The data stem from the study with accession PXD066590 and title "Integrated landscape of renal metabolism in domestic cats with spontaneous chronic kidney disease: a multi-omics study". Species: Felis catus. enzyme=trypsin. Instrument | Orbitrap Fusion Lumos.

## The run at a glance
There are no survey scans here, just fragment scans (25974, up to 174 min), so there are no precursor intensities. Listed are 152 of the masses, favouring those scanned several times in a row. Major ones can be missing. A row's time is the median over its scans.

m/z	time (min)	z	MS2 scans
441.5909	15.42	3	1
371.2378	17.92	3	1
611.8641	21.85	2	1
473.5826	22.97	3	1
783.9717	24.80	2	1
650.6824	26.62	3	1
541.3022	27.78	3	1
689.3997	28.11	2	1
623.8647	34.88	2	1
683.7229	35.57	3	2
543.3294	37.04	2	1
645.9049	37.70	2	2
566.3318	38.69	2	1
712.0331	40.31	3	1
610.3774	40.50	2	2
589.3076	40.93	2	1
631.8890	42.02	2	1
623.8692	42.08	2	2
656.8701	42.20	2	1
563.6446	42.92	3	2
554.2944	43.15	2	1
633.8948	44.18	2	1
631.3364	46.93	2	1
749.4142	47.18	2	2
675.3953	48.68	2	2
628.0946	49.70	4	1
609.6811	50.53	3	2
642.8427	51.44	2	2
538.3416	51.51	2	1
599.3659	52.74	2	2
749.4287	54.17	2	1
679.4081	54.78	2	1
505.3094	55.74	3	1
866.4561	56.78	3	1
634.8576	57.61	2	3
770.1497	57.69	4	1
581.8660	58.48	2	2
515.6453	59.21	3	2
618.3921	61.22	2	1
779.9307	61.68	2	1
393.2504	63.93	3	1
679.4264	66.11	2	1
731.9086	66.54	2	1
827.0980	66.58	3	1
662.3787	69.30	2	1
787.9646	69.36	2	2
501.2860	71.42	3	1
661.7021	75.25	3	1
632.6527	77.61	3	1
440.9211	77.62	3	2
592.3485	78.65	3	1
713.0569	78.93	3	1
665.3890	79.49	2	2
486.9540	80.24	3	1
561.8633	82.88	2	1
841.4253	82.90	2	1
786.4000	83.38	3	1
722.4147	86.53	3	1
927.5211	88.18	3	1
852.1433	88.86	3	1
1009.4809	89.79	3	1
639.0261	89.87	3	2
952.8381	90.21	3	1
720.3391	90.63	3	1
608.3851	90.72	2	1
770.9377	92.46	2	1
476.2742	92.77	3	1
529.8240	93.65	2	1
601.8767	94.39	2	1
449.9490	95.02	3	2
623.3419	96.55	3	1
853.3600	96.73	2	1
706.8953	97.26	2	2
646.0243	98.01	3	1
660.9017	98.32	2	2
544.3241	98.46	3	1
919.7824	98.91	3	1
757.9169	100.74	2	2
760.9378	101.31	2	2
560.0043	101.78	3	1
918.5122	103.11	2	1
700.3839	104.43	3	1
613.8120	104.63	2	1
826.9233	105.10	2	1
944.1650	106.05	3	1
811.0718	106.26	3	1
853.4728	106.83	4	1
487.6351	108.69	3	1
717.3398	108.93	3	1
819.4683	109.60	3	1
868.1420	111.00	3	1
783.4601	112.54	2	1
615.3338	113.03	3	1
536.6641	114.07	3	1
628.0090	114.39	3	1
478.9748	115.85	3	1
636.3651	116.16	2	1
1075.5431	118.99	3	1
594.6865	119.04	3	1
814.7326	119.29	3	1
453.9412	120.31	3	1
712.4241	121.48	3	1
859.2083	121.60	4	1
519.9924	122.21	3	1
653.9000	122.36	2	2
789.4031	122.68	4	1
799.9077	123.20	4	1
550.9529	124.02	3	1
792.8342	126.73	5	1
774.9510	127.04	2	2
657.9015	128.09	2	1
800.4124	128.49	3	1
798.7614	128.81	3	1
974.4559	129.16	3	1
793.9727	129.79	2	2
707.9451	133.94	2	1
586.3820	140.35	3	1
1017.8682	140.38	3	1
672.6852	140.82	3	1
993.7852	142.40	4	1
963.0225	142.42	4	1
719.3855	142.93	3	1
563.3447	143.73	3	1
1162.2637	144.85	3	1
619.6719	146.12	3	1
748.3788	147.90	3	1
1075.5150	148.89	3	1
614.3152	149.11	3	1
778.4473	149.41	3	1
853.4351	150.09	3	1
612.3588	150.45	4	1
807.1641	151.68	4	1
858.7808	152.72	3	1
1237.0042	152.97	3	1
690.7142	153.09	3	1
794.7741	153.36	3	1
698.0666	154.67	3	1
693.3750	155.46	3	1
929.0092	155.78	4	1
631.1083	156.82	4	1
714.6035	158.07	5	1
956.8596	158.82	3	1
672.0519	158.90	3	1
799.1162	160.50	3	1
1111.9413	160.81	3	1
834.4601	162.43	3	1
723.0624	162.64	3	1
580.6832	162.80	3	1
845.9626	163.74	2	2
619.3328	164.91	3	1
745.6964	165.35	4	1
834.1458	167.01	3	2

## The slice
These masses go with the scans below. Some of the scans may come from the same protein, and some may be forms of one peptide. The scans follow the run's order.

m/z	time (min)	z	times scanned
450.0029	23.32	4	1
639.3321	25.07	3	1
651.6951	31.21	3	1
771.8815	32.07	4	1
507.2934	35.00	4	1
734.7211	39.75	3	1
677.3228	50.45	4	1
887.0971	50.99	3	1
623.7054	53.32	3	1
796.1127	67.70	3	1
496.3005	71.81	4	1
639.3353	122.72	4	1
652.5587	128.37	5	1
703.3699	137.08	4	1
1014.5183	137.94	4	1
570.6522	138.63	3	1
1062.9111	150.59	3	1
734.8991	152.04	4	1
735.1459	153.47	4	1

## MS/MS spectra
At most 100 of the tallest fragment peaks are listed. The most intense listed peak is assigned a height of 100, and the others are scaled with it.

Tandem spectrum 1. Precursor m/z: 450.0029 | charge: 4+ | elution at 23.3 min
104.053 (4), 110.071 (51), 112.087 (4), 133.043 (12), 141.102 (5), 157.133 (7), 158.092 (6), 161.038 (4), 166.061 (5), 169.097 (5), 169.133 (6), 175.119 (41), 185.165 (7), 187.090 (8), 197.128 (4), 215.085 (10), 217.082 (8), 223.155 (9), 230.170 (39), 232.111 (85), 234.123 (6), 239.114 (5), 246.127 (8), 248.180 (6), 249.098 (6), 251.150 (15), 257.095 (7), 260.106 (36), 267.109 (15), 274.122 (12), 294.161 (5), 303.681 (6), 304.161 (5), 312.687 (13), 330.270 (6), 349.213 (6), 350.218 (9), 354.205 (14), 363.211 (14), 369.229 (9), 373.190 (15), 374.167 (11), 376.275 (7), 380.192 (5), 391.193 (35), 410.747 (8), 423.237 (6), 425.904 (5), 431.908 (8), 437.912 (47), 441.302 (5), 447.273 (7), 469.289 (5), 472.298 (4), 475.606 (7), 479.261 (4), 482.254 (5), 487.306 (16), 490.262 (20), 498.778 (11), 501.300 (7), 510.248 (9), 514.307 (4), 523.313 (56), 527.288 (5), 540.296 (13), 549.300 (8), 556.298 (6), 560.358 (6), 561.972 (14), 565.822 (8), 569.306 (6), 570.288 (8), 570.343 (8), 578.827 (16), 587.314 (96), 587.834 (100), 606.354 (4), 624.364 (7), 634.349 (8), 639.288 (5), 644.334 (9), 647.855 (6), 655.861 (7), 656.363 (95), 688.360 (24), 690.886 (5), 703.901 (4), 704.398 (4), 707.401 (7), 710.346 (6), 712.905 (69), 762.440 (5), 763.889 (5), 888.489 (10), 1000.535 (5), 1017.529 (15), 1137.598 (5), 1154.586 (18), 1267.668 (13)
Ranked matches:
- LC[+57.0215]VLHEK[+229.1629]TPVSER (almost certain)
Protein: Albumin (ALB, P49064)
Identified fragments: 110.071 = imm. H | 112.087 = imm. R-NH3 | 133.043 = imm. C(cam) | 158.092 = y1-NH3 | 169.133 = PV-CO internal | 175.119 = y1 | 197.128 = PV internal | 217.082 = SE internal | 223.155 = LH-CO internal | 230.170 = intact tag | 232.111 = C[+57.0215]V-CO internal | 239.114 = HE-CO internal | 246.127 = a2 | 249.098 = HE-H2O internal | 251.150 = LH internal | 260.106 = C[+57.0215]V internal | 267.109 = HE internal | 274.122 = b2 | 294.161 = y5^2+ | 304.161 = y2 | 349.213 = y7^3+ | 350.218 = VLH internal | 373.190 = b3 | 374.167 = y3-NH3 | 380.192 = LHE internal | 391.193 = y3 | 437.912 = y9^3+ | 475.606 = y10^3+ | 479.261 = VLHE internal | 487.306 = EK[+229.1629] internal | 490.262 = y4 | 510.248 = C[+57.0215]VLH internal | 514.307 = y7-H2O^2+ | 523.313 = y7^2+ | 561.972 = y12^3+ | 569.306 = y5-H2O | 570.288 = y5-NH3 | 578.827 = y8-H2O^2+ | 587.314 = y5 | 587.834 = y8^2+ | 606.354 = HEK[+229.1629]-H2O internal | 624.364 = HEK[+229.1629] internal | 647.855 = y9-NH3^2+ | 656.363 = y9^2+ | 688.360 = y6 | 703.901 = b10^2+ | 704.398 = y10-NH3^2+ | 712.905 = y10^2+ | 762.440 = y11^2+

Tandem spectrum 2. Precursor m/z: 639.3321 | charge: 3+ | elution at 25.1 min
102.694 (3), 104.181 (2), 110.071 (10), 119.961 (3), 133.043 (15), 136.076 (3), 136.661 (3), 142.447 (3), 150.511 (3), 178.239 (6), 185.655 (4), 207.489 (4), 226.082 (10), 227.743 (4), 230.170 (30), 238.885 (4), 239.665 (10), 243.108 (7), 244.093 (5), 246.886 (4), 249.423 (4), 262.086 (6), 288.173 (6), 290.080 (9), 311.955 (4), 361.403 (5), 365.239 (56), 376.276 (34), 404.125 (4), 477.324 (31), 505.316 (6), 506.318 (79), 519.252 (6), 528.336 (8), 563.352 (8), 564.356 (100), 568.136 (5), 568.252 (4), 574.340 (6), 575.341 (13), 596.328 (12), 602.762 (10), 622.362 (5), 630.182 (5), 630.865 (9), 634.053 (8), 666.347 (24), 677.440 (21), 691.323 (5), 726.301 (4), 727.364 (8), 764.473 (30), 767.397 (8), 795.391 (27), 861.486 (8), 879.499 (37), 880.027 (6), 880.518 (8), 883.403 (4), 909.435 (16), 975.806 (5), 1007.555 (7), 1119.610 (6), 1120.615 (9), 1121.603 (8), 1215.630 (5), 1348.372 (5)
Ranked matches:
- [+229.1629]-YIC[+57.0215]ENQDSISTK[+229.1629] (almost certain)
Protein: Albumin (ALB, P49064)
Identified fragments: 133.043 = imm. C(cam) | 136.076 = imm. Y | 226.082 = EN-H2O internal | 230.170 = intact tag | 243.108 = NQ internal | 244.093 = EN internal | 262.086 = C[+57.0215]E-CO internal | 290.080 = C[+57.0215]E internal | 365.239 = a1 | 376.276 = y1 | 404.125 = C[+57.0215]EN internal | 477.324 = y2 | 506.318 = b2 | 564.356 = y3 | 666.347 = b3 | 677.440 = y4 | 764.473 = y5 | 767.397 = a4 | 795.391 = b4 | 861.486 = y6-H2O | 879.499 = y6 | 909.435 = b5 | 1007.555 = y7 | 1121.603 = y8

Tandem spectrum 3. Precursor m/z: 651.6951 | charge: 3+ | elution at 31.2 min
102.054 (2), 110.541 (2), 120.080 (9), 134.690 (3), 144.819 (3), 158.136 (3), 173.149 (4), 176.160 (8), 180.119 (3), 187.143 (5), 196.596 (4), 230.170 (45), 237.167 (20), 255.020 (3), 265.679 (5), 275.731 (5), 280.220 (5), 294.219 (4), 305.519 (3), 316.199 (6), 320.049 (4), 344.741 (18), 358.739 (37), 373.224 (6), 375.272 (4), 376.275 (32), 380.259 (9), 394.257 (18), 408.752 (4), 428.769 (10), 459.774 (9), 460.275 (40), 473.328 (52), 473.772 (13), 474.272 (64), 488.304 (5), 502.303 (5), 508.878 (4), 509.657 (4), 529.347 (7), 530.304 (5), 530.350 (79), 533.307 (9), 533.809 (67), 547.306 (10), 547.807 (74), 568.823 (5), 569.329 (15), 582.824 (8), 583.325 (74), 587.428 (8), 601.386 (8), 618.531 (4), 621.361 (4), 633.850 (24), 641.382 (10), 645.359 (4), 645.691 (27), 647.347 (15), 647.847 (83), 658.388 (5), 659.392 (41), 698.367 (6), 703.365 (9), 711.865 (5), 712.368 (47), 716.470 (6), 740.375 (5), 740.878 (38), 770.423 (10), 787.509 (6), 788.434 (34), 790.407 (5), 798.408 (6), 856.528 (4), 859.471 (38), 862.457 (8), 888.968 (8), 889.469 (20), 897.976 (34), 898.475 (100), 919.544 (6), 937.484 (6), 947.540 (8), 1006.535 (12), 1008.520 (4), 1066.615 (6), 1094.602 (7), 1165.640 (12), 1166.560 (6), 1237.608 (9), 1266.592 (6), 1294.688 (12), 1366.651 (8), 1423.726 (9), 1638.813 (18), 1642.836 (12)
Ranked matches:
- [+229.1629]-K[+229.1629]EAC[+57.0215]FAEEGPK[+229.1629] (almost certain)
Protein: Albumin (ALB, P49064)
Identified fragments: 102.054 = imm. E | 120.080 = imm. F | 230.170 = intact tag | 237.167 = y2^2+ | 265.679 = y3^2+ | 294.219 = b1^2+ | 358.739 = b2^2+ | 376.275 = y1 | 394.257 = b3^2+ | 473.328 = y2 | 474.272 = b4^2+ | 530.350 = y3 | 547.807 = b5^2+ | 583.325 = b6^2+ | 587.428 = b1 | 641.382 = y4-H2O | 645.691 = p-H2O^3+ | 647.847 = b7^2+ | 659.392 = y4 | 703.365 = b8-H2O^2+ | 712.368 = b8^2+ | 716.470 = b2 | 740.878 = b9^2+ | 770.423 = y5-H2O | 787.509 = b3 | 788.434 = y5 | 859.471 = y6 | 919.544 = a4 | 947.540 = b4 | 1006.535 = y7 | 1066.615 = a5 | 1094.602 = b5 | 1165.640 = b6 | 1166.560 = y8 | 1237.608 = y9 | 1294.688 = b7 | 1366.651 = y10 | 1423.726 = b8

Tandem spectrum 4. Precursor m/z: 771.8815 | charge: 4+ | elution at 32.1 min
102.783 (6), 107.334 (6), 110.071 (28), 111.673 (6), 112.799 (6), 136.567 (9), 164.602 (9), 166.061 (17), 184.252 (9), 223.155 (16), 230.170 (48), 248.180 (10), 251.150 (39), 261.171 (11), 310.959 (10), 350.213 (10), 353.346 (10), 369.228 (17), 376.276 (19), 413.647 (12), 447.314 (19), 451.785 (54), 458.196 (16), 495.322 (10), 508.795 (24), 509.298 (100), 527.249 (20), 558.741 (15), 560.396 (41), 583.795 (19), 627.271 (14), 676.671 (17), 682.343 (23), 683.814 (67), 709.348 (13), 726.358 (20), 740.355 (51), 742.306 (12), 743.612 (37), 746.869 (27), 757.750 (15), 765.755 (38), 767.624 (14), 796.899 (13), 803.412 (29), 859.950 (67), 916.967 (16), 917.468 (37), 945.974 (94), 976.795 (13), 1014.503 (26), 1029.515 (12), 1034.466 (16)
Ranked matches:
- IHK[+229.1629]EC[+57.0215]C[+57.0215]HGDLLEC[+57.0215]ADDRADLAK[+229.1629] (almost certain)
Protein: Albumin (ALB, P49064)
Identified fragments: 110.071 = imm. H | 223.155 = a2 | 230.170 = intact tag | 251.150 = b2 | 369.228 = b4^2+ | 376.276 = y1 | 447.314 = y2 | 451.785 = y6^2+ | 458.196 = ADDR internal | 495.322 = HK[+229.1629] internal | 509.298 = y7^2+ | 560.396 = y3 | 676.671 = y16^3+ | 682.343 = y10^2+ | 683.814 = b9^2+ | 709.348 = y20^4+ | 740.355 = b10^2+ | 743.612 = y21^4+ | 746.869 = y11^2+ | 767.624 = p-NH3^4+ | 796.899 = b11^2+ | 803.412 = y12^2+ | 859.950 = y13^2+ | 917.468 = y14^2+ | 945.974 = y15^2+ | 1014.503 = y16^2+ | 1034.466 = b15^2+

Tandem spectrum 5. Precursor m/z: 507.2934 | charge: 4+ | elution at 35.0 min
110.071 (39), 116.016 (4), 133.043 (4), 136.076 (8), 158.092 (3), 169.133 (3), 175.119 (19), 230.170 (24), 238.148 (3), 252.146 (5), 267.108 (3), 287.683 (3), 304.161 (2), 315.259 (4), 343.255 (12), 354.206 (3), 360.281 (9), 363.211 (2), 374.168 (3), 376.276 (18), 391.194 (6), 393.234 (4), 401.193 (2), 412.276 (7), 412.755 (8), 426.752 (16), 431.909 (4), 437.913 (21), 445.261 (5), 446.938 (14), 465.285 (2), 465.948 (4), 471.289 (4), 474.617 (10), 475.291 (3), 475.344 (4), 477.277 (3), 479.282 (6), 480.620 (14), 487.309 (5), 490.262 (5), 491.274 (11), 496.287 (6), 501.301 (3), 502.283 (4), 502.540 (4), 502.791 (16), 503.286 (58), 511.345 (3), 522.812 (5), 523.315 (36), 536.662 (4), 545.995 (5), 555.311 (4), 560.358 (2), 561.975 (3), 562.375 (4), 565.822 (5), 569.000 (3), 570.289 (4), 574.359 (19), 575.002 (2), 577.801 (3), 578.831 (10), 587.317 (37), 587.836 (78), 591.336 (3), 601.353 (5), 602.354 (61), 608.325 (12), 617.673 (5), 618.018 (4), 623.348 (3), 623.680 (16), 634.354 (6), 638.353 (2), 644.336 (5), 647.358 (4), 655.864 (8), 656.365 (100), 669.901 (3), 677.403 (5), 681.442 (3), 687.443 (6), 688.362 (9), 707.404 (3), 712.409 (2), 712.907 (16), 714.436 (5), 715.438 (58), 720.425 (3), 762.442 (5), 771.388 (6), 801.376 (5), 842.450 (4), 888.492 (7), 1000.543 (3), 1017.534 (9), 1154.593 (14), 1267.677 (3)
Compared with scan 1, the neutral mass is about 229.16 Da heavier. Recurring here: that scan's y6, y7^2+, y8^2+, y9^2+, y9^3+, y10^2+, y11^2+ and y12^3+. Shifted by that mass: scan 1's b2 to 503.286, b3 to 602.354.
Ranked matches:
- [+229.1629]-LC[+57.0215]VLHEK[+229.1629]TPVSER (almost certain)
Protein: Albumin (ALB, P49064)
Identified fragments: 110.071 = imm. H | 133.043 = imm. C(cam) | 158.092 = y1-NH3 | 175.119 = y1 | 230.170 = intact tag | 267.108 = HE internal | 304.161 = y2 | 315.259 = a1 | 343.255 = b1 | 374.168 = y3-NH3 | 391.194 = y3 | 426.752 = b5^2+ | 437.913 = y9^3+ | 446.938 = b7^3+ | 475.291 = a2 | 480.620 = b8^3+ | 487.309 = EK[+229.1629] internal | 490.262 = y4 | 491.274 = b6^2+ | 502.791 = p-H2O^4+ | 503.286 = b2 | 523.315 = y7^2+ | 545.995 = b10^3+ | 561.975 = y12^3+ | 570.289 = y5-NH3 | 574.359 = a3 | 575.002 = b11^3+ | 578.831 = y8-H2O^2+ | 587.317 = y5 | 587.836 = y8^2+ | 602.354 = b3 | 618.018 = b12^3+ | 647.358 = y9-H2O^2+ | 656.365 = y9^2+ | 669.901 = b7^2+ | 687.443 = a4 | 688.362 = y6 | 712.907 = y10^2+ | 715.438 = b4 | 720.425 = b8^2+ | 762.442 = y11^2+ | 842.450 = y12^2+

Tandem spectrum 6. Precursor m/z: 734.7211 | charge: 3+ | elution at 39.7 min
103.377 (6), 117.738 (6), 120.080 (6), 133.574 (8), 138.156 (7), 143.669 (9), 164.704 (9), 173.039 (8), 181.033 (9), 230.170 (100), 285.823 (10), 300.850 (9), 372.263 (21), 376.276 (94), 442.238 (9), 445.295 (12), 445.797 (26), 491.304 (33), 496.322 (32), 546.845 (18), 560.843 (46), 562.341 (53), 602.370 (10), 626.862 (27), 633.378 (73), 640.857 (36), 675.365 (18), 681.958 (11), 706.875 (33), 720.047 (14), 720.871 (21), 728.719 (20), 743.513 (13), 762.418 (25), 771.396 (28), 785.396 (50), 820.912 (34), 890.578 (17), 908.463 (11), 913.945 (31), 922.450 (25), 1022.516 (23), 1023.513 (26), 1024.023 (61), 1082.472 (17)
Ranked matches:
- [+229.1629]-K[+229.1629]GVFTEC[+57.0215]C[+57.0215]EAADK[+229.1629] (almost certain)
Protein: Albumin (ALB, P49064)
Identified fragments: 120.080 = imm. F | 230.170 = intact tag | 372.263 = b3^2+ | 376.276 = y1 | 445.797 = b4^2+ | 491.304 = y2 | 496.322 = b5^2+ | 560.843 = b6^2+ | 562.341 = y3 | 633.378 = y4 | 640.857 = b7^2+ | 720.871 = b8^2+ | 728.719 = p-H2O^3+ | 743.513 = b3 | 762.418 = y5 | 785.396 = b9^2+ | 820.912 = b10^2+ | 890.578 = b4 | 913.945 = b12^2+ | 922.450 = y6 | 1082.472 = y7

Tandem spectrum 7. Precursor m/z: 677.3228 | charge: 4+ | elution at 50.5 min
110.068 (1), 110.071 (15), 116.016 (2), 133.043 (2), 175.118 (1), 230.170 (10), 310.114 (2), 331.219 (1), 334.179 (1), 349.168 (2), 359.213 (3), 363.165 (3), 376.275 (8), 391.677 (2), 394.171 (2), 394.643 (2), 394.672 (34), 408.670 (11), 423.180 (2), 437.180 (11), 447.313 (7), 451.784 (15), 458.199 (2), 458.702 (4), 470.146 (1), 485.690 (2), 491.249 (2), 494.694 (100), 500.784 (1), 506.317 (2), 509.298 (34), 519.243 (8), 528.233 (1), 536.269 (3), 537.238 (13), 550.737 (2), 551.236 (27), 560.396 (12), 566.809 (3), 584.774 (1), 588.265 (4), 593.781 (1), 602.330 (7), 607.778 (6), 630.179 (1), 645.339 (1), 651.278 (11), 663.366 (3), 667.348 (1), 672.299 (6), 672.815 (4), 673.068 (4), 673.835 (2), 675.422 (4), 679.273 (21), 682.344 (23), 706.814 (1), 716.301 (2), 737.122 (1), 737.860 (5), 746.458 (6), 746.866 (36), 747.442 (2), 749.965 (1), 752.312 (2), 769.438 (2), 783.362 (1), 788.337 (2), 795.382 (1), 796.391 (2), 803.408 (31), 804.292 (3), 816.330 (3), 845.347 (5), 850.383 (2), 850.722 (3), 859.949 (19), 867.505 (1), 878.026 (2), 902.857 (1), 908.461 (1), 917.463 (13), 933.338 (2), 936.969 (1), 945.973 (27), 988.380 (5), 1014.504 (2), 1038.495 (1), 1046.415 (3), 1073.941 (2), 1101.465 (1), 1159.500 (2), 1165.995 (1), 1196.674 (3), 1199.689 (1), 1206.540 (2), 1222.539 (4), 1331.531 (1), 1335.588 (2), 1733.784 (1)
Compared with scan 4, this peptide measures about 378.23 Da lighter. Shared peaks include scan 4's y7^2+, y10^2+, y11^2+, y12^2+, y13^2+, y14^2+, y15^2+ and y16^2+. Moved by the same mass, divided by the ion's charge: scan 4's b9^2+ to 494.694 (b6^2+ here), b10^2+ to 551.236 (b7^2+ here), b11^2+ to 607.778 (b8^2+ here), b15^2+ to 845.347 (b12^2+ here).
Ranked matches:
- [+229.1629]-EC[+57.0215]C[+57.0215]HGDLLEC[+57.0215]ADDRADLAK[+229.1629] (almost certain)
Protein: Albumin (ALB, P49064)
Identified fragments: 110.071 = imm. H | 133.043 = imm. C(cam) | 230.170 = intact tag | 310.114 = HGD internal | 331.219 = a1 | 359.213 = b1 | 376.275 = y1 | 408.670 = b4^2+ | 437.180 = b5^2+ | 447.313 = y2 | 451.784 = y6^2+ | 458.199 = ADDR internal | 470.146 = C[+57.0215]HGD internal | 485.690 = b6-H2O^2+ | 491.249 = a2 | 494.694 = b6^2+ | 500.784 = y7-NH3^2+ | 509.298 = y7^2+ | 519.243 = b2 | 551.236 = b7^2+ | 560.396 = y3 | 566.809 = y8^2+ | 602.330 = y9^2+ | 607.778 = b8^2+ | 651.278 = a3 | 672.299 = b9^2+ | 672.815 = p-H2O^4+ | 673.068 = p-NH3^4+ | 673.835 = y10-NH3^2+ | 675.422 = y4 | 679.273 = b3 | 682.344 = y10^2+ | 716.301 = b16^3+ | 737.860 = y11-H2O^2+ | 746.458 = y5 | 746.866 = y11^2+ | 752.312 = b10^2+ | 783.362 = y18^3+ | 788.337 = a4 | 803.408 = y12^2+ | 816.330 = b4 | 845.347 = b12^2+ | 859.949 = y13^2+ | 902.857 = b13^2+ | 908.461 = y14-H2O^2+ | 917.463 = y14^2+ | 936.969 = y15-H2O^2+ | 945.973 = y15^2+ | 988.380 = b6 | 1014.504 = y16^2+ | 1073.941 = b16^2+ | 1101.465 = b7 | 1165.995 = b18^2+

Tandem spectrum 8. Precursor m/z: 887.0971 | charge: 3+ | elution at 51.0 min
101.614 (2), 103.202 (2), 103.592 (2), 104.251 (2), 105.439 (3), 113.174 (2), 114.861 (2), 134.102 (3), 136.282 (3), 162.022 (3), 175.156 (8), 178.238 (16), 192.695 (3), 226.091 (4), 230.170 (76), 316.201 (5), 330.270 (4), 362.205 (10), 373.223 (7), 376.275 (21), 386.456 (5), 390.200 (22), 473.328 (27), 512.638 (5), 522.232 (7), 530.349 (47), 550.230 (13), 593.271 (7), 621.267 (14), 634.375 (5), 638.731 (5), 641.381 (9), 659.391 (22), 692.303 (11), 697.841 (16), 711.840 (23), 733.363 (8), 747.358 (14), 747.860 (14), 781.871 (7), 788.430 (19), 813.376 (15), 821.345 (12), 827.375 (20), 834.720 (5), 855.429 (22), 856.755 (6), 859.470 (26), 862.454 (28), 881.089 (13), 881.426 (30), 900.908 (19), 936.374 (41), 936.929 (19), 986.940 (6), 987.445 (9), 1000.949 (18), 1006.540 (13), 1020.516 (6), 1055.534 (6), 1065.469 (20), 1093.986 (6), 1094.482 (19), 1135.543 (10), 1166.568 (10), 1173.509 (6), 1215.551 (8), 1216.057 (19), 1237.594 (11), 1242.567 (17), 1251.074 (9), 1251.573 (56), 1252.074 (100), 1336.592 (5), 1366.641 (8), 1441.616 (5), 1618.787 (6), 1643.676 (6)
Relative to scan 3, this peptide measures about 706.21 Da heavier. Recurring here: scan 3's y2, y3, y4, y5, y6, y7, y8 and y10. Shifted by that mass, divided by the ion's charge: that scan's b2^2+ to 711.840 (b8^2+ here), b3^2+ to 747.358 (b9^2+ here), b4^2+ to 827.375 (b10^2+ here), b5^2+ to 900.908 (b11^2+ here), b7^2+ to 1000.949 (b13^2+ here).
Ranked matches:
- [+229.1629]-C[+57.0215]C[+57.0215]AAEDK[+229.1629]EAC[+57.0215]FAEEGPK[+229.1629] (almost certain)
Protein: Albumin (ALB, P49064)
Identified fragments: 230.170 = intact tag | 362.205 = a1 | 376.275 = y1 | 390.200 = b1 | 473.328 = y2 | 522.232 = a2 | 530.349 = y3 | 550.230 = b2 | 593.271 = a3 | 621.267 = b3 | 641.381 = y4-H2O | 659.391 = y4 | 692.303 = b4 | 711.840 = b8^2+ | 747.358 = b9^2+ | 747.860 = b9^2+ isotope | 788.430 = y5 | 821.345 = b5 | 827.375 = b10^2+ | 859.470 = y6 | 862.454 = y11^2+ | 881.089 = p-H2O^3+ | 881.426 = p-NH3^3+ | 900.908 = b11^2+ | 936.374 = b6 | 1000.949 = b13^2+ | 1006.540 = y7 | 1055.534 = y15^2+ | 1065.469 = b14^2+ | 1093.986 = b15^2+ | 1135.543 = y16^2+ | 1166.568 = y8 | 1366.641 = y10

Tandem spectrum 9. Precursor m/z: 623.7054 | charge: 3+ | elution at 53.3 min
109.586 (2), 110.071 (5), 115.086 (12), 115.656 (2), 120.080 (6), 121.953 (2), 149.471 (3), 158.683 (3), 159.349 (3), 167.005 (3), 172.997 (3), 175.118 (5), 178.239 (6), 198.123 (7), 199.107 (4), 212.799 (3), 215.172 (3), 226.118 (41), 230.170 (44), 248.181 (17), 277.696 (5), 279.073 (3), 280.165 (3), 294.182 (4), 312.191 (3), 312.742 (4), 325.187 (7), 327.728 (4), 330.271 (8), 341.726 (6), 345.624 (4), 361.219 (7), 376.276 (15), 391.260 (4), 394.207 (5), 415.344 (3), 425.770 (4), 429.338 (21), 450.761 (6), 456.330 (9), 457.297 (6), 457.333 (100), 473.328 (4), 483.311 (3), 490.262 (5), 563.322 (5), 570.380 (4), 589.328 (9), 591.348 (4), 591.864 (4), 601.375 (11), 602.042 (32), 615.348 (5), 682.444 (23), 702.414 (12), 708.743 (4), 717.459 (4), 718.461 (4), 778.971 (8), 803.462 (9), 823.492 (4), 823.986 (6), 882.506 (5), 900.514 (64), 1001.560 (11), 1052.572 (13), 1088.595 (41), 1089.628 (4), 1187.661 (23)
Ranked matches:
- K[+229.1629]VPQVSTPTLVEVSR (highly likely)
Protein: Albumin (ALB, P49064)
Identified fragments: 175.118 = y1 | 198.123 = PQ-CO internal | 199.107 = TP internal | 226.118 = PQ internal | 230.170 = intact tag | 277.696 = b3^2+ | 294.182 = PTL-H2O internal | 312.191 = PTL internal | 325.187 = VPQ internal | 330.271 = a1 | 341.726 = b4^2+ | 361.219 = y3 | 391.260 = b5^2+ | 425.770 = b6-H2O^2+ | 429.338 = a2 | 450.761 = y8^2+ | 457.333 = b2 | 490.262 = y4 | 589.328 = y5 | 682.444 = b4 | 702.414 = y6 | 803.462 = y7 | 882.506 = y8-H2O | 900.514 = y8 | 1001.560 = y9 | 1088.595 = y10 | 1187.661 = y11

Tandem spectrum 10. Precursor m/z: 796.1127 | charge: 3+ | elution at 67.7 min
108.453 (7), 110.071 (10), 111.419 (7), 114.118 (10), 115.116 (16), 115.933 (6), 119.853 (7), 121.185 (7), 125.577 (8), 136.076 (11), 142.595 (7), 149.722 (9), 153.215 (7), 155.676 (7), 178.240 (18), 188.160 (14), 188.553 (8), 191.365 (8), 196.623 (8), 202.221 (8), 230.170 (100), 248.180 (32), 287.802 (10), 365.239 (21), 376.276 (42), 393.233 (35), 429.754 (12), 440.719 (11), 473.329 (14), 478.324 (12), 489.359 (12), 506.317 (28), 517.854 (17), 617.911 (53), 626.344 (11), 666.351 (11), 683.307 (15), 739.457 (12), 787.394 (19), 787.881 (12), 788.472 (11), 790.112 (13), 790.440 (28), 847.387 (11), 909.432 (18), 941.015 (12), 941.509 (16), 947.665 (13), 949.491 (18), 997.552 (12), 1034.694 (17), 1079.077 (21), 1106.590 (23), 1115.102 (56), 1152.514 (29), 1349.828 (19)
Compared with scan 2, this peptide measures about 470.34 Da heavier. Recurring here: scan 2's b2, b3, b5 and y1. Shifted by that mass: that scan's y2 to 947.665 (y4 here), y3 to 1034.694 (y5 here), y6 to 1349.828 (y8 here).
Ranked matches:
- [+229.1629]-YIC[+57.0215]ENQDSISTK[+229.1629]LK[+229.1629] (almost certain)
Protein: Albumin (ALB, P49064)
Identified fragments: 136.076 = imm. Y | 230.170 = intact tag | 365.239 = a1 | 376.276 = y1 | 393.233 = b1 | 478.324 = a2 | 489.359 = y2 | 506.317 = b2 | 517.854 = y5^2+ | 617.911 = y7^2+ | 666.351 = b3 | 739.457 = y9^2+ | 790.112 = p-H2O^3+ | 790.440 = p-NH3^3+ | 909.432 = b5 | 941.015 = y12^2+ | 941.509 = y12^2+ isotope | 947.665 = y4 | 949.491 = b12^2+ | 997.552 = y13^2+ | 1034.694 = y5 | 1152.514 = b7 | 1349.828 = y8

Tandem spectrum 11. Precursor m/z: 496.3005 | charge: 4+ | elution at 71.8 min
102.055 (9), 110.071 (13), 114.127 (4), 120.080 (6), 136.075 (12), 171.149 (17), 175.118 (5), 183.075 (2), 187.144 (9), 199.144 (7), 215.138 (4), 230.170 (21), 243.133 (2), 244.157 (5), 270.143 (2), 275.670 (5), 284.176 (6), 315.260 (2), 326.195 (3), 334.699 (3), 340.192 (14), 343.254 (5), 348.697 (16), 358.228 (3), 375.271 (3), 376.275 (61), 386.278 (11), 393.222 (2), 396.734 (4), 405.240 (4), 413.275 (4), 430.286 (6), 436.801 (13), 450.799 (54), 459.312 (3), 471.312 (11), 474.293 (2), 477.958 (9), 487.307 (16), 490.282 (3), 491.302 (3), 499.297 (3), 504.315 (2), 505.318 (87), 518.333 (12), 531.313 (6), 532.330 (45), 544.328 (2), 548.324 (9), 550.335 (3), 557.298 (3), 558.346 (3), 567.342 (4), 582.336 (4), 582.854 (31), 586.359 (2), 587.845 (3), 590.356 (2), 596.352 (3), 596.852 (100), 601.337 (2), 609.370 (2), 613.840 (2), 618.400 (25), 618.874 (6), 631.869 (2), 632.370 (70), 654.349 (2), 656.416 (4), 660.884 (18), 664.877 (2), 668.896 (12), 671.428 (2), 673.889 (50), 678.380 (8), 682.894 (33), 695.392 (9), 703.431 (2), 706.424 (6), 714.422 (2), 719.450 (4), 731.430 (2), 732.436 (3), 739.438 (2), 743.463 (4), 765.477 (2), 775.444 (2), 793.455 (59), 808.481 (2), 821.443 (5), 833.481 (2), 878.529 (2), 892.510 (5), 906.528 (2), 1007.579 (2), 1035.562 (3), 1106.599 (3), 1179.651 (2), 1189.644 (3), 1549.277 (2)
Ranked matches:
- [+229.1629]-LAK[+229.1629]EYEATLEK[+229.1629] (almost certain)
Protein: Albumin (ALB, P49064)
Identified fragments: 102.055 = imm. E | 136.075 = imm. Y | 187.144 = TL-CO internal | 215.138 = TL internal | 230.170 = intact tag | 243.133 = LE internal | 244.157 = y2-H2O^2+ | 315.260 = a1 | 343.254 = b1 | 376.275 = y1 | 386.278 = b3^2+ | 450.799 = b4^2+ | 487.307 = y2-H2O | 505.318 = y2 | 532.330 = b5^2+ | 558.346 = AK[+229.1629]E internal | 587.845 = b6-H2O^2+ | 596.852 = b6^2+ | 618.400 = y3 | 632.370 = b7^2+ | 673.889 = b8-H2O^2+ | 682.894 = b8^2+ | 719.450 = y4 | 739.438 = b9^2+

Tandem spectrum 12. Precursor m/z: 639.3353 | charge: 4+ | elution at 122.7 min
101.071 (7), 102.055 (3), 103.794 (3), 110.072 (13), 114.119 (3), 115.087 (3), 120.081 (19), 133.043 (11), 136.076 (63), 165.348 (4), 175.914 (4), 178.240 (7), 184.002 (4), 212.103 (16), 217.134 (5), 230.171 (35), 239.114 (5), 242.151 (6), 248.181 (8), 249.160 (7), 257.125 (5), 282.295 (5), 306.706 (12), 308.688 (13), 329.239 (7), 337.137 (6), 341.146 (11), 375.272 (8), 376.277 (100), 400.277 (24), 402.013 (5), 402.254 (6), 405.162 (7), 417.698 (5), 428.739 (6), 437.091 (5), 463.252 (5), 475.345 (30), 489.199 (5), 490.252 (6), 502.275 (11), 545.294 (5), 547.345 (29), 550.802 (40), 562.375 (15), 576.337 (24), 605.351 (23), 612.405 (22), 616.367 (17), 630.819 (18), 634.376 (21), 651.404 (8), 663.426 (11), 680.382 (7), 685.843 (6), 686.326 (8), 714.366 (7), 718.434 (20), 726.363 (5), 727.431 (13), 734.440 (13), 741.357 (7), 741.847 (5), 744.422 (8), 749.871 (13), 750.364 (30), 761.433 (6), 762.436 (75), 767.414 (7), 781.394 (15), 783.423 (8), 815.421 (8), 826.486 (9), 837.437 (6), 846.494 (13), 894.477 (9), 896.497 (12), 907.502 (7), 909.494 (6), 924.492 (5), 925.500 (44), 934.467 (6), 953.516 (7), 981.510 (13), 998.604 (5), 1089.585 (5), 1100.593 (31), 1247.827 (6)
Ranked matches:
- [+229.1629]-VAFSQYLQQC[+57.0215]PFEDHVK[+229.1629] (almost certain)
Protein: Albumin (ALB, P49064)
Identified fragments: 101.071 = imm. Q | 102.055 = imm. E | 110.072 = imm. H | 120.081 = imm. F | 133.043 = imm. C(cam) | 136.076 = imm. Y | 230.171 = intact tag | 242.151 = LQ internal | 257.125 = QQ internal | 306.706 = y3^2+ | 329.239 = b1 | 376.277 = y1 | 400.277 = b2 | 405.162 = C[+57.0215]PF internal | 428.739 = y5^2+ | 475.345 = y2 | 489.199 = PFED internal | 502.275 = y6^2+ | 547.345 = b3 | 550.802 = y7^2+ | 612.405 = y3 | 616.367 = b4-H2O | 630.819 = y8^2+ | 634.376 = b4 | 685.843 = y9-H2O^2+ | 727.431 = y4 | 734.440 = a5 | 744.422 = b5-H2O | 749.871 = y10-H2O^2+ | 750.364 = y10-NH3^2+ | 762.436 = b5 | 815.421 = y11^2+ | 925.500 = b6 | 1100.593 = y7

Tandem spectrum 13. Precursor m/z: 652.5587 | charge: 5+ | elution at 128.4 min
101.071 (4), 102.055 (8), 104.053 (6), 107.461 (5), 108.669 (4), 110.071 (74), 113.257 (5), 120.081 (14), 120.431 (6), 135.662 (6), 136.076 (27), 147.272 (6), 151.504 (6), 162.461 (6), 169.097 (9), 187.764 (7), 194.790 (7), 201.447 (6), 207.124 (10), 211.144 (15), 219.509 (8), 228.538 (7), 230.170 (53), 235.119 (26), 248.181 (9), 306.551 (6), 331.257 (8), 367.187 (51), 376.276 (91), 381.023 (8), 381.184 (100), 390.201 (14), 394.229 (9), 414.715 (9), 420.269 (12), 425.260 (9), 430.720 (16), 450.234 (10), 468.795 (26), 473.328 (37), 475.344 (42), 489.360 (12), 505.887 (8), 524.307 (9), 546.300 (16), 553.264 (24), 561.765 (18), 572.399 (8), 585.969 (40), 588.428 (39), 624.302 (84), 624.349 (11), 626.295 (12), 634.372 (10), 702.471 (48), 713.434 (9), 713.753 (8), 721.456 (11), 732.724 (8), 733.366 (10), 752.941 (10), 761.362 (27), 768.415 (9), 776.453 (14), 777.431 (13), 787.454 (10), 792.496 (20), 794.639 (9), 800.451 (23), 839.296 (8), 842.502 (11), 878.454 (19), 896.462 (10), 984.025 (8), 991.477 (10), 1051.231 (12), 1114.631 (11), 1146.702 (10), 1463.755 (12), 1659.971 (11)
Ranked matches:
- [+229.1629]-C[+57.0215]YAHVFDEFK[+229.1629]PLVEEPHNLVK[+229.1629] (almost certain)
Protein: Albumin (ALB, P49064)
Identified fragments: 102.055 = imm. E | 110.071 = imm. H | 120.081 = imm. F | 136.076 = imm. Y | 207.124 = PH-CO internal | 211.144 = PL internal | 230.170 = intact tag | 235.119 = PH internal | 376.276 = y1 | 381.184 = b4^2+ | 390.201 = b1 | 420.269 = y5^2+ | 430.720 = b5^2+ | 468.795 = y6^2+ | 475.344 = y2 | 524.307 = y7-H2O^2+ | 553.264 = b2 | 561.765 = b7^2+ | 585.969 = b10^3+ | 588.428 = y3 | 624.302 = b3 | 634.372 = EFK[+229.1629] internal | 702.471 = y4 | 733.366 = a4 | 761.362 = b4 | 800.451 = y16^3+ | 878.454 = b10^2+

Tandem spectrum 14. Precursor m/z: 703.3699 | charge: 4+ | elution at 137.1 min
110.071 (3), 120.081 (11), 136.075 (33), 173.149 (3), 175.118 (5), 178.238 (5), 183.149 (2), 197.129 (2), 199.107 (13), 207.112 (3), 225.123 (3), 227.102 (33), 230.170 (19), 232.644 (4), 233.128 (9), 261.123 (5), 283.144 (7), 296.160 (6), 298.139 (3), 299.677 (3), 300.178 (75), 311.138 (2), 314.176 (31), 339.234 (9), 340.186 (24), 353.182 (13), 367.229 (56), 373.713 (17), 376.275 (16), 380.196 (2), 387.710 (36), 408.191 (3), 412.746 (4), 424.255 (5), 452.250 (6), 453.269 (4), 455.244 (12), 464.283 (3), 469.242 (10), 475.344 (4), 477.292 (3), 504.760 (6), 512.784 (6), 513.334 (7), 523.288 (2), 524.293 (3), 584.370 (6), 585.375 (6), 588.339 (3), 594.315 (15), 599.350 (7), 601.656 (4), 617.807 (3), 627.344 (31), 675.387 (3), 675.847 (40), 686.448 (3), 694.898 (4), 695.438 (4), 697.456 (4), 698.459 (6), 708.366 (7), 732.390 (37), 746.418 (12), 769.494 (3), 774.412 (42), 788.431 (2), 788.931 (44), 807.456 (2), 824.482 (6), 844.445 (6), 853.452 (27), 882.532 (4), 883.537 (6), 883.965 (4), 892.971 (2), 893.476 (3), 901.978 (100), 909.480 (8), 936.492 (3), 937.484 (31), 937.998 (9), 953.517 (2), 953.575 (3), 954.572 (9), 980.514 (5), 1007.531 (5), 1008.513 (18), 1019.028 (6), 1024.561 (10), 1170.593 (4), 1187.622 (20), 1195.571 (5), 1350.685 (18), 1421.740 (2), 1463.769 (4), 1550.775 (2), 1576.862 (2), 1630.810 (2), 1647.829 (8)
Ranked matches:
- [+229.1629]-HPYFYAPELLYYAEEYK[+229.1629]GV (almost certain)
Protein: Albumin (ALB, P49064)
Identified fragments: 110.071 = imm. H | 120.081 = imm. F | 136.075 = imm. Y | 199.107 = PE-CO internal | 227.102 = PE internal | 230.170 = intact tag | 232.644 = b2^2+ | 233.128 = PY-CO internal | 261.123 = PY internal | 298.139 = APE internal | 314.176 = b3^2+ | 339.234 = a1 | 340.186 = PEL internal | 367.229 = b1 | 387.710 = b4^2+ | 408.191 = PYF internal | 412.746 = y5^2+ | 453.269 = PELL internal | 464.283 = b2 | 469.242 = b5^2+ | 504.760 = b6^2+ | 512.784 = y7^2+ | 594.315 = y8^2+ | 599.350 = a3 | 617.807 = b8^2+ | 627.344 = b3 | 675.847 = y9^2+ | 695.438 = y4 | 732.390 = y10^2+ | 746.418 = a4 | 774.412 = b4 | 788.931 = y11^2+ | 807.456 = y5-NH3 | 824.482 = y5 | 844.445 = y12-H2O^2+ | 853.452 = y12^2+ | 892.971 = y13-H2O^2+ | 893.476 = y13-NH3^2+ | 901.978 = y13^2+ | 909.480 = a5 | 936.492 = y6-NH3 | 937.484 = b5 | 953.517 = y6 | 1007.531 = y7-NH3 | 1008.513 = b6 | 1019.028 = y15^2+ | 1024.561 = y7 | 1170.593 = y8-NH3 | 1187.622 = y8 | 1350.685 = y9 | 1463.769 = y10 | 1576.862 = y11

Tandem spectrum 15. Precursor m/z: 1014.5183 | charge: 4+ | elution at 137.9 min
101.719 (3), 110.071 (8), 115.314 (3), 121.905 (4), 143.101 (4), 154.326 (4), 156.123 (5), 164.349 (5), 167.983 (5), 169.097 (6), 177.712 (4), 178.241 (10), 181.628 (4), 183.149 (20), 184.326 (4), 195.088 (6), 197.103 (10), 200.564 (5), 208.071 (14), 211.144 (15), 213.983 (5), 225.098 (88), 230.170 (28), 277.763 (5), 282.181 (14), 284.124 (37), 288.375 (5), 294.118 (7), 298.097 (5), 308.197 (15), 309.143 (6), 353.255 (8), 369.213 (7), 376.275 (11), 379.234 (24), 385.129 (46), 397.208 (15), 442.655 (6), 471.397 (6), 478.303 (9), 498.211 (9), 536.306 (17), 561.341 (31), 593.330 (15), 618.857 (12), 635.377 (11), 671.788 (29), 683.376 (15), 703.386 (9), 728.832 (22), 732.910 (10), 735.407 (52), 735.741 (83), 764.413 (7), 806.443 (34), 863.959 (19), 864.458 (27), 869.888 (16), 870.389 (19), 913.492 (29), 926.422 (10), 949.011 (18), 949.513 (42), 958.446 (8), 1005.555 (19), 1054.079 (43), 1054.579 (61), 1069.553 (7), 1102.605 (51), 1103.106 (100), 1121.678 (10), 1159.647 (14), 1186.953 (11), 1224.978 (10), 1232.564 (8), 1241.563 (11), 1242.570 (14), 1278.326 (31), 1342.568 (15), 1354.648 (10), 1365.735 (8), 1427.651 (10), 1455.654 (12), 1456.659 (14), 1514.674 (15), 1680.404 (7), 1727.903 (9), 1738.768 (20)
Ranked matches:
- SHC[+57.0215]ISEVERDELPADLPPLAVDFVEDK[+229.1629]EVC[+57.0215]K[+229.1629] (almost certain)
Protein: Albumin (ALB, P49064)
Identified fragments: 110.071 = imm. H | 169.097 = PA internal | 183.149 = LP-CO internal | 197.103 = a2 | 211.144 = LP internal | 225.098 = b2 | 230.170 = intact tag | 282.181 = LPA internal | 284.124 = b5-H2O^2+ | 298.097 = HC[+57.0215] internal | 308.197 = LPP internal | 376.275 = y1 | 379.234 = PPLA internal | 385.129 = b3 | 397.208 = LPAD internal | 478.303 = PPLAV internal | 498.211 = b4 | 536.306 = y2 | 561.341 = y5^2+ | 593.330 = PPLAVD internal | 618.857 = y6^2+ | 635.377 = y3 | 671.788 = b11^2+ | 683.376 = y7^2+ | 732.910 = y8^2+ | 735.407 = y15^3+ | 735.741 = y15^3+ isotope | 764.413 = y4 | 806.443 = y9^2+ | 863.959 = y10^2+ | 864.458 = y10^2+ isotope | 869.888 = b15^2+ | 870.389 = b15^2+ isotope | 913.492 = y11^2+ | 926.422 = b16^2+ | 949.011 = y12^2+ | 1005.555 = y13^2+ | 1054.079 = y14^2+ | 1054.579 = y14^2+ isotope | 1102.605 = y15^2+ | 1103.106 = y15^2+ isotope | 1121.678 = y5 | 1342.568 = b11 | 1365.735 = y7 | 1427.651 = a12 | 1455.654 = b12 | 1456.659 = b12 isotope | 1738.768 = b15

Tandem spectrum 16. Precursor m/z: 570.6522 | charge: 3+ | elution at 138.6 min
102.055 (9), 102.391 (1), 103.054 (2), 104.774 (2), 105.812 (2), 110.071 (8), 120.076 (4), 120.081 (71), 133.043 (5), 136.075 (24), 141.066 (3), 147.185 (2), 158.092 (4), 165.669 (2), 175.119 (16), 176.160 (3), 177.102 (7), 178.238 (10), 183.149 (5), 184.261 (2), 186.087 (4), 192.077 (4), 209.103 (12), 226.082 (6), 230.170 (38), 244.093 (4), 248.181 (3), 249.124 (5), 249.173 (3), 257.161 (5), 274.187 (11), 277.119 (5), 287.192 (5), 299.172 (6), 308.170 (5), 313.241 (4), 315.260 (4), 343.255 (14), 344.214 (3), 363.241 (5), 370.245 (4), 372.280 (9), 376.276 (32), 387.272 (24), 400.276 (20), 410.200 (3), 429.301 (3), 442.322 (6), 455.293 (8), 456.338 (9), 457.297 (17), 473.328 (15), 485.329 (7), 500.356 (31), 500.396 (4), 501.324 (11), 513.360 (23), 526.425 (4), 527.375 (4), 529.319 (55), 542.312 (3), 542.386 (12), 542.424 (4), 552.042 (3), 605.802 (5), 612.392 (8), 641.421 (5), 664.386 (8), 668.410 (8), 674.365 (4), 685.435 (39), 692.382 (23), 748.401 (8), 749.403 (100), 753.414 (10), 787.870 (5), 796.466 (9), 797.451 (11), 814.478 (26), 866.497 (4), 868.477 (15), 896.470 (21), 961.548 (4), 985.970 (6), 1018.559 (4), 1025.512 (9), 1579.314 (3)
Ranked matches:
- [+229.1629]-LGEYGFQ[+0.9840]NALLVR (about even)
- [+229.1629]-LGEYGFQ[+0.9840]NALIVR (about even)
The I/L forms fit the peaks equally well.
Protein: Albumin (ALB, P49064)
Identified fragments (first sequence): 102.055 = imm. E | 120.081 = imm. F | 136.075 = imm. Y | 158.092 = y1-NH3 | 175.119 = y1 | 186.087 = NA internal | 230.170 = intact tag | 244.093 = Q[+0.9840]N internal | 249.124 = FQ[+0.9840]-CO internal | 257.161 = y2-NH3 | 274.187 = y2 | 277.119 = FQ[+0.9840] internal | 299.172 = NAL internal | 315.260 = a1 | 343.255 = b1 | 370.245 = y3-NH3 | 372.280 = a2 | 387.272 = y3 | 400.276 = b2 | 500.356 = y4 | 501.324 = a3 | 529.319 = b3 | 664.386 = a4 | 668.410 = y6-NH3 | 674.365 = b4-H2O | 685.435 = y6 | 692.382 = b4 | 749.403 = b5 | 797.451 = y7-NH3 | 814.478 = y7 | 868.477 = a6 | 896.470 = b6 | 961.548 = y8 | 1018.559 = y9 | 1025.512 = b7

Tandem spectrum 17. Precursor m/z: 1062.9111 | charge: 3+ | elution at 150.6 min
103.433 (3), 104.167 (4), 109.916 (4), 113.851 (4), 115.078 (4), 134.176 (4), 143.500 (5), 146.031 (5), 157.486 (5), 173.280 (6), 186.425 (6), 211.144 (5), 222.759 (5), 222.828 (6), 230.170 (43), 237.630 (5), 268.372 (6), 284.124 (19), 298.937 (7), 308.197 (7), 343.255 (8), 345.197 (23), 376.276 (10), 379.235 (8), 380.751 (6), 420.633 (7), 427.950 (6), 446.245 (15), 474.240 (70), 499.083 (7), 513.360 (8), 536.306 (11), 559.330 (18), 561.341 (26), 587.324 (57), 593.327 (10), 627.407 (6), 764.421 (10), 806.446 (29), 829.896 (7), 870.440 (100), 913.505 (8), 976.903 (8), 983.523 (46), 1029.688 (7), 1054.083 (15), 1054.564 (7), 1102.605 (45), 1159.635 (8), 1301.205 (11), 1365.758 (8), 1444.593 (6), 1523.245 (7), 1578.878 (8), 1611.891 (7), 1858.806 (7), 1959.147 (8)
Against scan 15, the neutral mass is about 868.33 Da lighter. Shared peaks include scan 15's y1, y2, y4, y5^2+, y9^2+, y14^2+ and y15^2+. Moved by the same mass: scan 15's b11 to 474.240 (b2 here), b12 to 587.324 (b3 here), b15 to 870.440 (b6 here).
Ranked matches:
- [+229.1629]-DELPADLPPLAVDFVEDK[+229.1629]EVC[+57.0215]K[+229.1629] (almost certain)
Protein: Albumin (ALB, P49064)
Identified fragments: 211.144 = LP internal | 230.170 = intact tag | 284.124 = PAD internal | 308.197 = LPP internal | 345.197 = b1 | 376.276 = y1 | 379.235 = PPLA internal | 446.245 = a2 | 474.240 = b2 | 536.306 = y2 | 559.330 = a3 | 561.341 = y5^2+ | 587.324 = b3 | 593.327 = PPLAVD internal | 764.421 = y4 | 806.446 = y9^2+ | 870.440 = b6 | 983.523 = b7 | 1054.083 = y14^2+ | 1102.605 = y15^2+ | 1611.891 = y9

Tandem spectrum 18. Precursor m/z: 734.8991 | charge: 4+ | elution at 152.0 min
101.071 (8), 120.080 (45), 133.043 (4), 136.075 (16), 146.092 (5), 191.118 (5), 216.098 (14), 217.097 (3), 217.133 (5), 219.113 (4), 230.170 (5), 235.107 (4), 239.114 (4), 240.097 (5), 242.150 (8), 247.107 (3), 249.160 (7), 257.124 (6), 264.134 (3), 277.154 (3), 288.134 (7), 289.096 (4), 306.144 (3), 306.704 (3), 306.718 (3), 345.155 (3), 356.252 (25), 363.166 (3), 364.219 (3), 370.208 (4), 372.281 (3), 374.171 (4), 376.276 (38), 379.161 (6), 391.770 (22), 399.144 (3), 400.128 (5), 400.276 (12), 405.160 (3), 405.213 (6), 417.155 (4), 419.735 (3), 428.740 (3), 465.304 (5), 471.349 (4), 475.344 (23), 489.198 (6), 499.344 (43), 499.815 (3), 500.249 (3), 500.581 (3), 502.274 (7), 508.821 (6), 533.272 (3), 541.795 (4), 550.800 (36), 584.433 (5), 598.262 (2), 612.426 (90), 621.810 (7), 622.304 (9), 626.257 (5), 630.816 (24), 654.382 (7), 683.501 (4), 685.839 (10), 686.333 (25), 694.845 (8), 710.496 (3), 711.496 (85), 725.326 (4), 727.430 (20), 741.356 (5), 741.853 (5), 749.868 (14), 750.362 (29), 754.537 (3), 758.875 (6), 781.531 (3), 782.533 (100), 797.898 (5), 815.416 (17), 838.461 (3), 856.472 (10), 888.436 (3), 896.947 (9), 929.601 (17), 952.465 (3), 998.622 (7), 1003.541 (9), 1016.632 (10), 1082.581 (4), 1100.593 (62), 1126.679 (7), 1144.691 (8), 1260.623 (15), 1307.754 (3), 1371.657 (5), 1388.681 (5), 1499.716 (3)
Compared with scan 12, the neutral mass is about 382.26 Da heavier. Shared peaks include that scan's y3^2+, y4, y5^2+, y6^2+, y7, y7^2+, y8^2+ and y11^2+. Shifted by that mass: scan 12's b1 to 711.496 (b5 here), b2 to 782.533 (b6 here), b3 to 929.601 (b7 here), b4 to 1016.632 (b8 here), b5 to 1144.691 (b9 here).
Ranked matches:
- [+229.1629]-GLVLVAFSQYLQQC[+57.0215]PFEDHVK[+229.1629] (almost certain)
Protein: Albumin (ALB, P49064)
Identified fragments: 101.071 = imm. Q | 120.080 = imm. F | 133.043 = imm. C(cam) | 136.075 = imm. Y | 191.118 = AF-CO internal | 216.098 = SQ internal | 217.097 = FS-H2O internal | 219.113 = AF internal | 230.170 = intact tag | 235.107 = FS internal | 242.150 = LQ internal | 249.160 = YL-CO internal | 257.124 = QQ internal | 277.154 = YL internal | 288.134 = AFS-H2O internal | 289.096 = QC[+57.0215] internal | 306.144 = AFS internal | 306.704 = y3^2+ | 345.155 = FSQ-H2O internal | 363.166 = FSQ internal | 364.219 = y4^2+ | 370.208 = LQQ internal | 372.281 = a2 | 374.171 = PFE internal | 376.276 = y1 | 379.161 = SQY internal | 400.276 = b2 | 405.160 = C[+57.0215]PF internal | 405.213 = QYL internal | 417.155 = QQC[+57.0215] internal | 419.735 = y5-H2O^2+ | 428.740 = y5^2+ | 471.349 = a3 | 475.344 = y2 | 489.198 = PFED internal | 499.344 = b3 | 502.274 = y6^2+ | 533.272 = QYLQ internal | 541.795 = y7-H2O^2+ | 550.800 = y7^2+ | 584.433 = a4 | 612.426 = b4 | 621.810 = y8-H2O^2+ | 622.304 = y8-NH3^2+ | 626.257 = PFEDH internal | 630.816 = y8^2+ | 683.501 = a5 | 685.839 = y9-H2O^2+ | 686.333 = y9-NH3^2+ | 694.845 = y9^2+ | 711.496 = b5 | 725.326 = PFEDHV internal | 727.430 = y4 | 749.868 = y10-H2O^2+ | 750.362 = y10-NH3^2+ | 754.537 = a6 | 758.875 = y10^2+ | 782.533 = b6 | 815.416 = y11^2+ | 838.461 = y5-H2O | 856.472 = y5 | 888.436 = y12-NH3^2+ | 896.947 = y12^2+ | 929.601 = b7 | 952.465 = y13-NH3^2+ | 998.622 = b8-H2O | 1003.541 = y6 | 1016.632 = b8 | 1082.581 = y7-H2O | 1100.593 = y7 | 1126.679 = b9-H2O | 1144.691 = b9 | 1260.623 = y8 | 1307.754 = b10 | 1371.657 = y9-NH3 | 1388.681 = y9 | 1499.716 = y10-NH3

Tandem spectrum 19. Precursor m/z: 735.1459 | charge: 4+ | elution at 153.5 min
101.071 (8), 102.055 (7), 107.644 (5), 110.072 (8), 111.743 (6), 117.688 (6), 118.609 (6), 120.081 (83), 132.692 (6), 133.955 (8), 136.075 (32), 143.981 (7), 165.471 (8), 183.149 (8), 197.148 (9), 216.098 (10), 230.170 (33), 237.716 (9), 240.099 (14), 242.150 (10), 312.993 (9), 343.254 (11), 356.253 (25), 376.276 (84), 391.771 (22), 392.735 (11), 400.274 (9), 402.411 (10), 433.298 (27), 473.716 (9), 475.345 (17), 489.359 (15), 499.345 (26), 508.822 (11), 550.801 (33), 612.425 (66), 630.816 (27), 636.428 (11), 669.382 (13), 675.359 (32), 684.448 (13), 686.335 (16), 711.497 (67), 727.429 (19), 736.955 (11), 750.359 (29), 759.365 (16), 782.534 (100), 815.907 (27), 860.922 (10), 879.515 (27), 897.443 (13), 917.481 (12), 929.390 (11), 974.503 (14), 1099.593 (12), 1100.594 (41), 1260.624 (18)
Ranked matches:
- [+229.1629]-GLVLVAFSQYLQ[+0.9840]QC[+57.0215]PFEDHVK[+229.1629] (about even)
- [+229.1629]-GLVLVAFSQYLQQ[+0.9840]C[+57.0215]PFEDHVK[+229.1629] (about even)
The doubt is over which residue is modified.
Protein: Albumin (ALB, P49064)
Identified fragments (first sequence): 101.071 = imm. Q | 102.055 = imm. E | 110.072 = imm. H | 120.081 = imm. F | 136.075 = imm. Y | 216.098 = SQ internal | 230.170 = intact tag | 376.276 = y1 | 400.274 = b2 | 475.345 = y2 | 499.345 = b3 | 550.801 = y7^2+ | 612.425 = b4 | 630.816 = y8^2+ | 686.335 = y9-NH3^2+ | 711.497 = b5 | 727.429 = y4 | 750.359 = y10-H2O^2+ | 759.365 = y10^2+ | 782.534 = b6 | 815.907 = y11^2+ | 897.443 = y12^2+ | 1100.594 = y7 | 1260.624 = y8

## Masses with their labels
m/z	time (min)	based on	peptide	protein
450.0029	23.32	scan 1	LC[+57.0215]VLHEK[+229.1629]TPVSER	ALB
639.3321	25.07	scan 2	[+229.1629]-YIC[+57.0215]ENQDSISTK[+229.1629]	ALB
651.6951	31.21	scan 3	[+229.1629]-K[+229.1629]EAC[+57.0215]FAEEGPK[+229.1629]	ALB
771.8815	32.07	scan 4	IHK[+229.1629]EC[+57.0215]C[+57.0215]HGDLLEC[+57.0215]ADDRADLAK[+229.1629]	ALB
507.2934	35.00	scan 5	[+229.1629]-LC[+57.0215]VLHEK[+229.1629]TPVSER	ALB
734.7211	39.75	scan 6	[+229.1629]-K[+229.1629]GVFTEC[+57.0215]C[+57.0215]EAADK[+229.1629]	ALB
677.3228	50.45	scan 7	[+229.1629]-EC[+57.0215]C[+57.0215]HGDLLEC[+57.0215]ADDRADLAK[+229.1629]	ALB
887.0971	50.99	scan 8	[+229.1629]-C[+57.0215]C[+57.0215]AAEDK[+229.1629]EAC[+57.0215]FAEEGPK[+229.1629]	ALB
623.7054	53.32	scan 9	K[+229.1629]VPQVSTPTLVEVSR	ALB
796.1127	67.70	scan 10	[+229.1629]-YIC[+57.0215]ENQDSISTK[+229.1629]LK[+229.1629]	ALB
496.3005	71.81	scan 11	[+229.1629]-LAK[+229.1629]EYEATLEK[+229.1629]	ALB
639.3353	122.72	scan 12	[+229.1629]-VAFSQYLQQC[+57.0215]PFEDHVK[+229.1629]	ALB
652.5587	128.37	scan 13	[+229.1629]-C[+57.0215]YAHVFDEFK[+229.1629]PLVEEPHNLVK[+229.1629]	ALB
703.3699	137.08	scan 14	[+229.1629]-HPYFYAPELLYYAEEYK[+229.1629]GV	ALB
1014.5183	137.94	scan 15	SHC[+57.0215]ISEVERDELPADLPPLAVDFVEDK[+229.1629]EVC[+57.0215]K[+229.1629]	ALB
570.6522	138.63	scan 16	[+229.1629]-LGEYGFQ[+0.9840]NALLVR (I or L uncertain)	ALB
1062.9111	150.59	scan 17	[+229.1629]-DELPADLPPLAVDFVEDK[+229.1629]EVC[+57.0215]K[+229.1629]	ALB
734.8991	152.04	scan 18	[+229.1629]-GLVLVAFSQYLQQC[+57.0215]PFEDHVK[+229.1629]	ALB
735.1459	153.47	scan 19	[+229.1629]-GLVLVAFSQYLQ[+0.9840]QC[+57.0215]PFEDHVK[+229.1629] (site uncertain)	ALB

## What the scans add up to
- Scans 1, 2, 3, 4, 5, 6, 7, 8, 9, 10, 11, 12, 13, 14, 15, 16, 17, 18 and 19: 17 peptides of Albumin (ALB, P49064). These scans cover residues 45-65, 170-198, 265-300, 311-341, 373-383, 393-413, 422-434, 438-452, 484-496 and 582-598 of its 608 residues.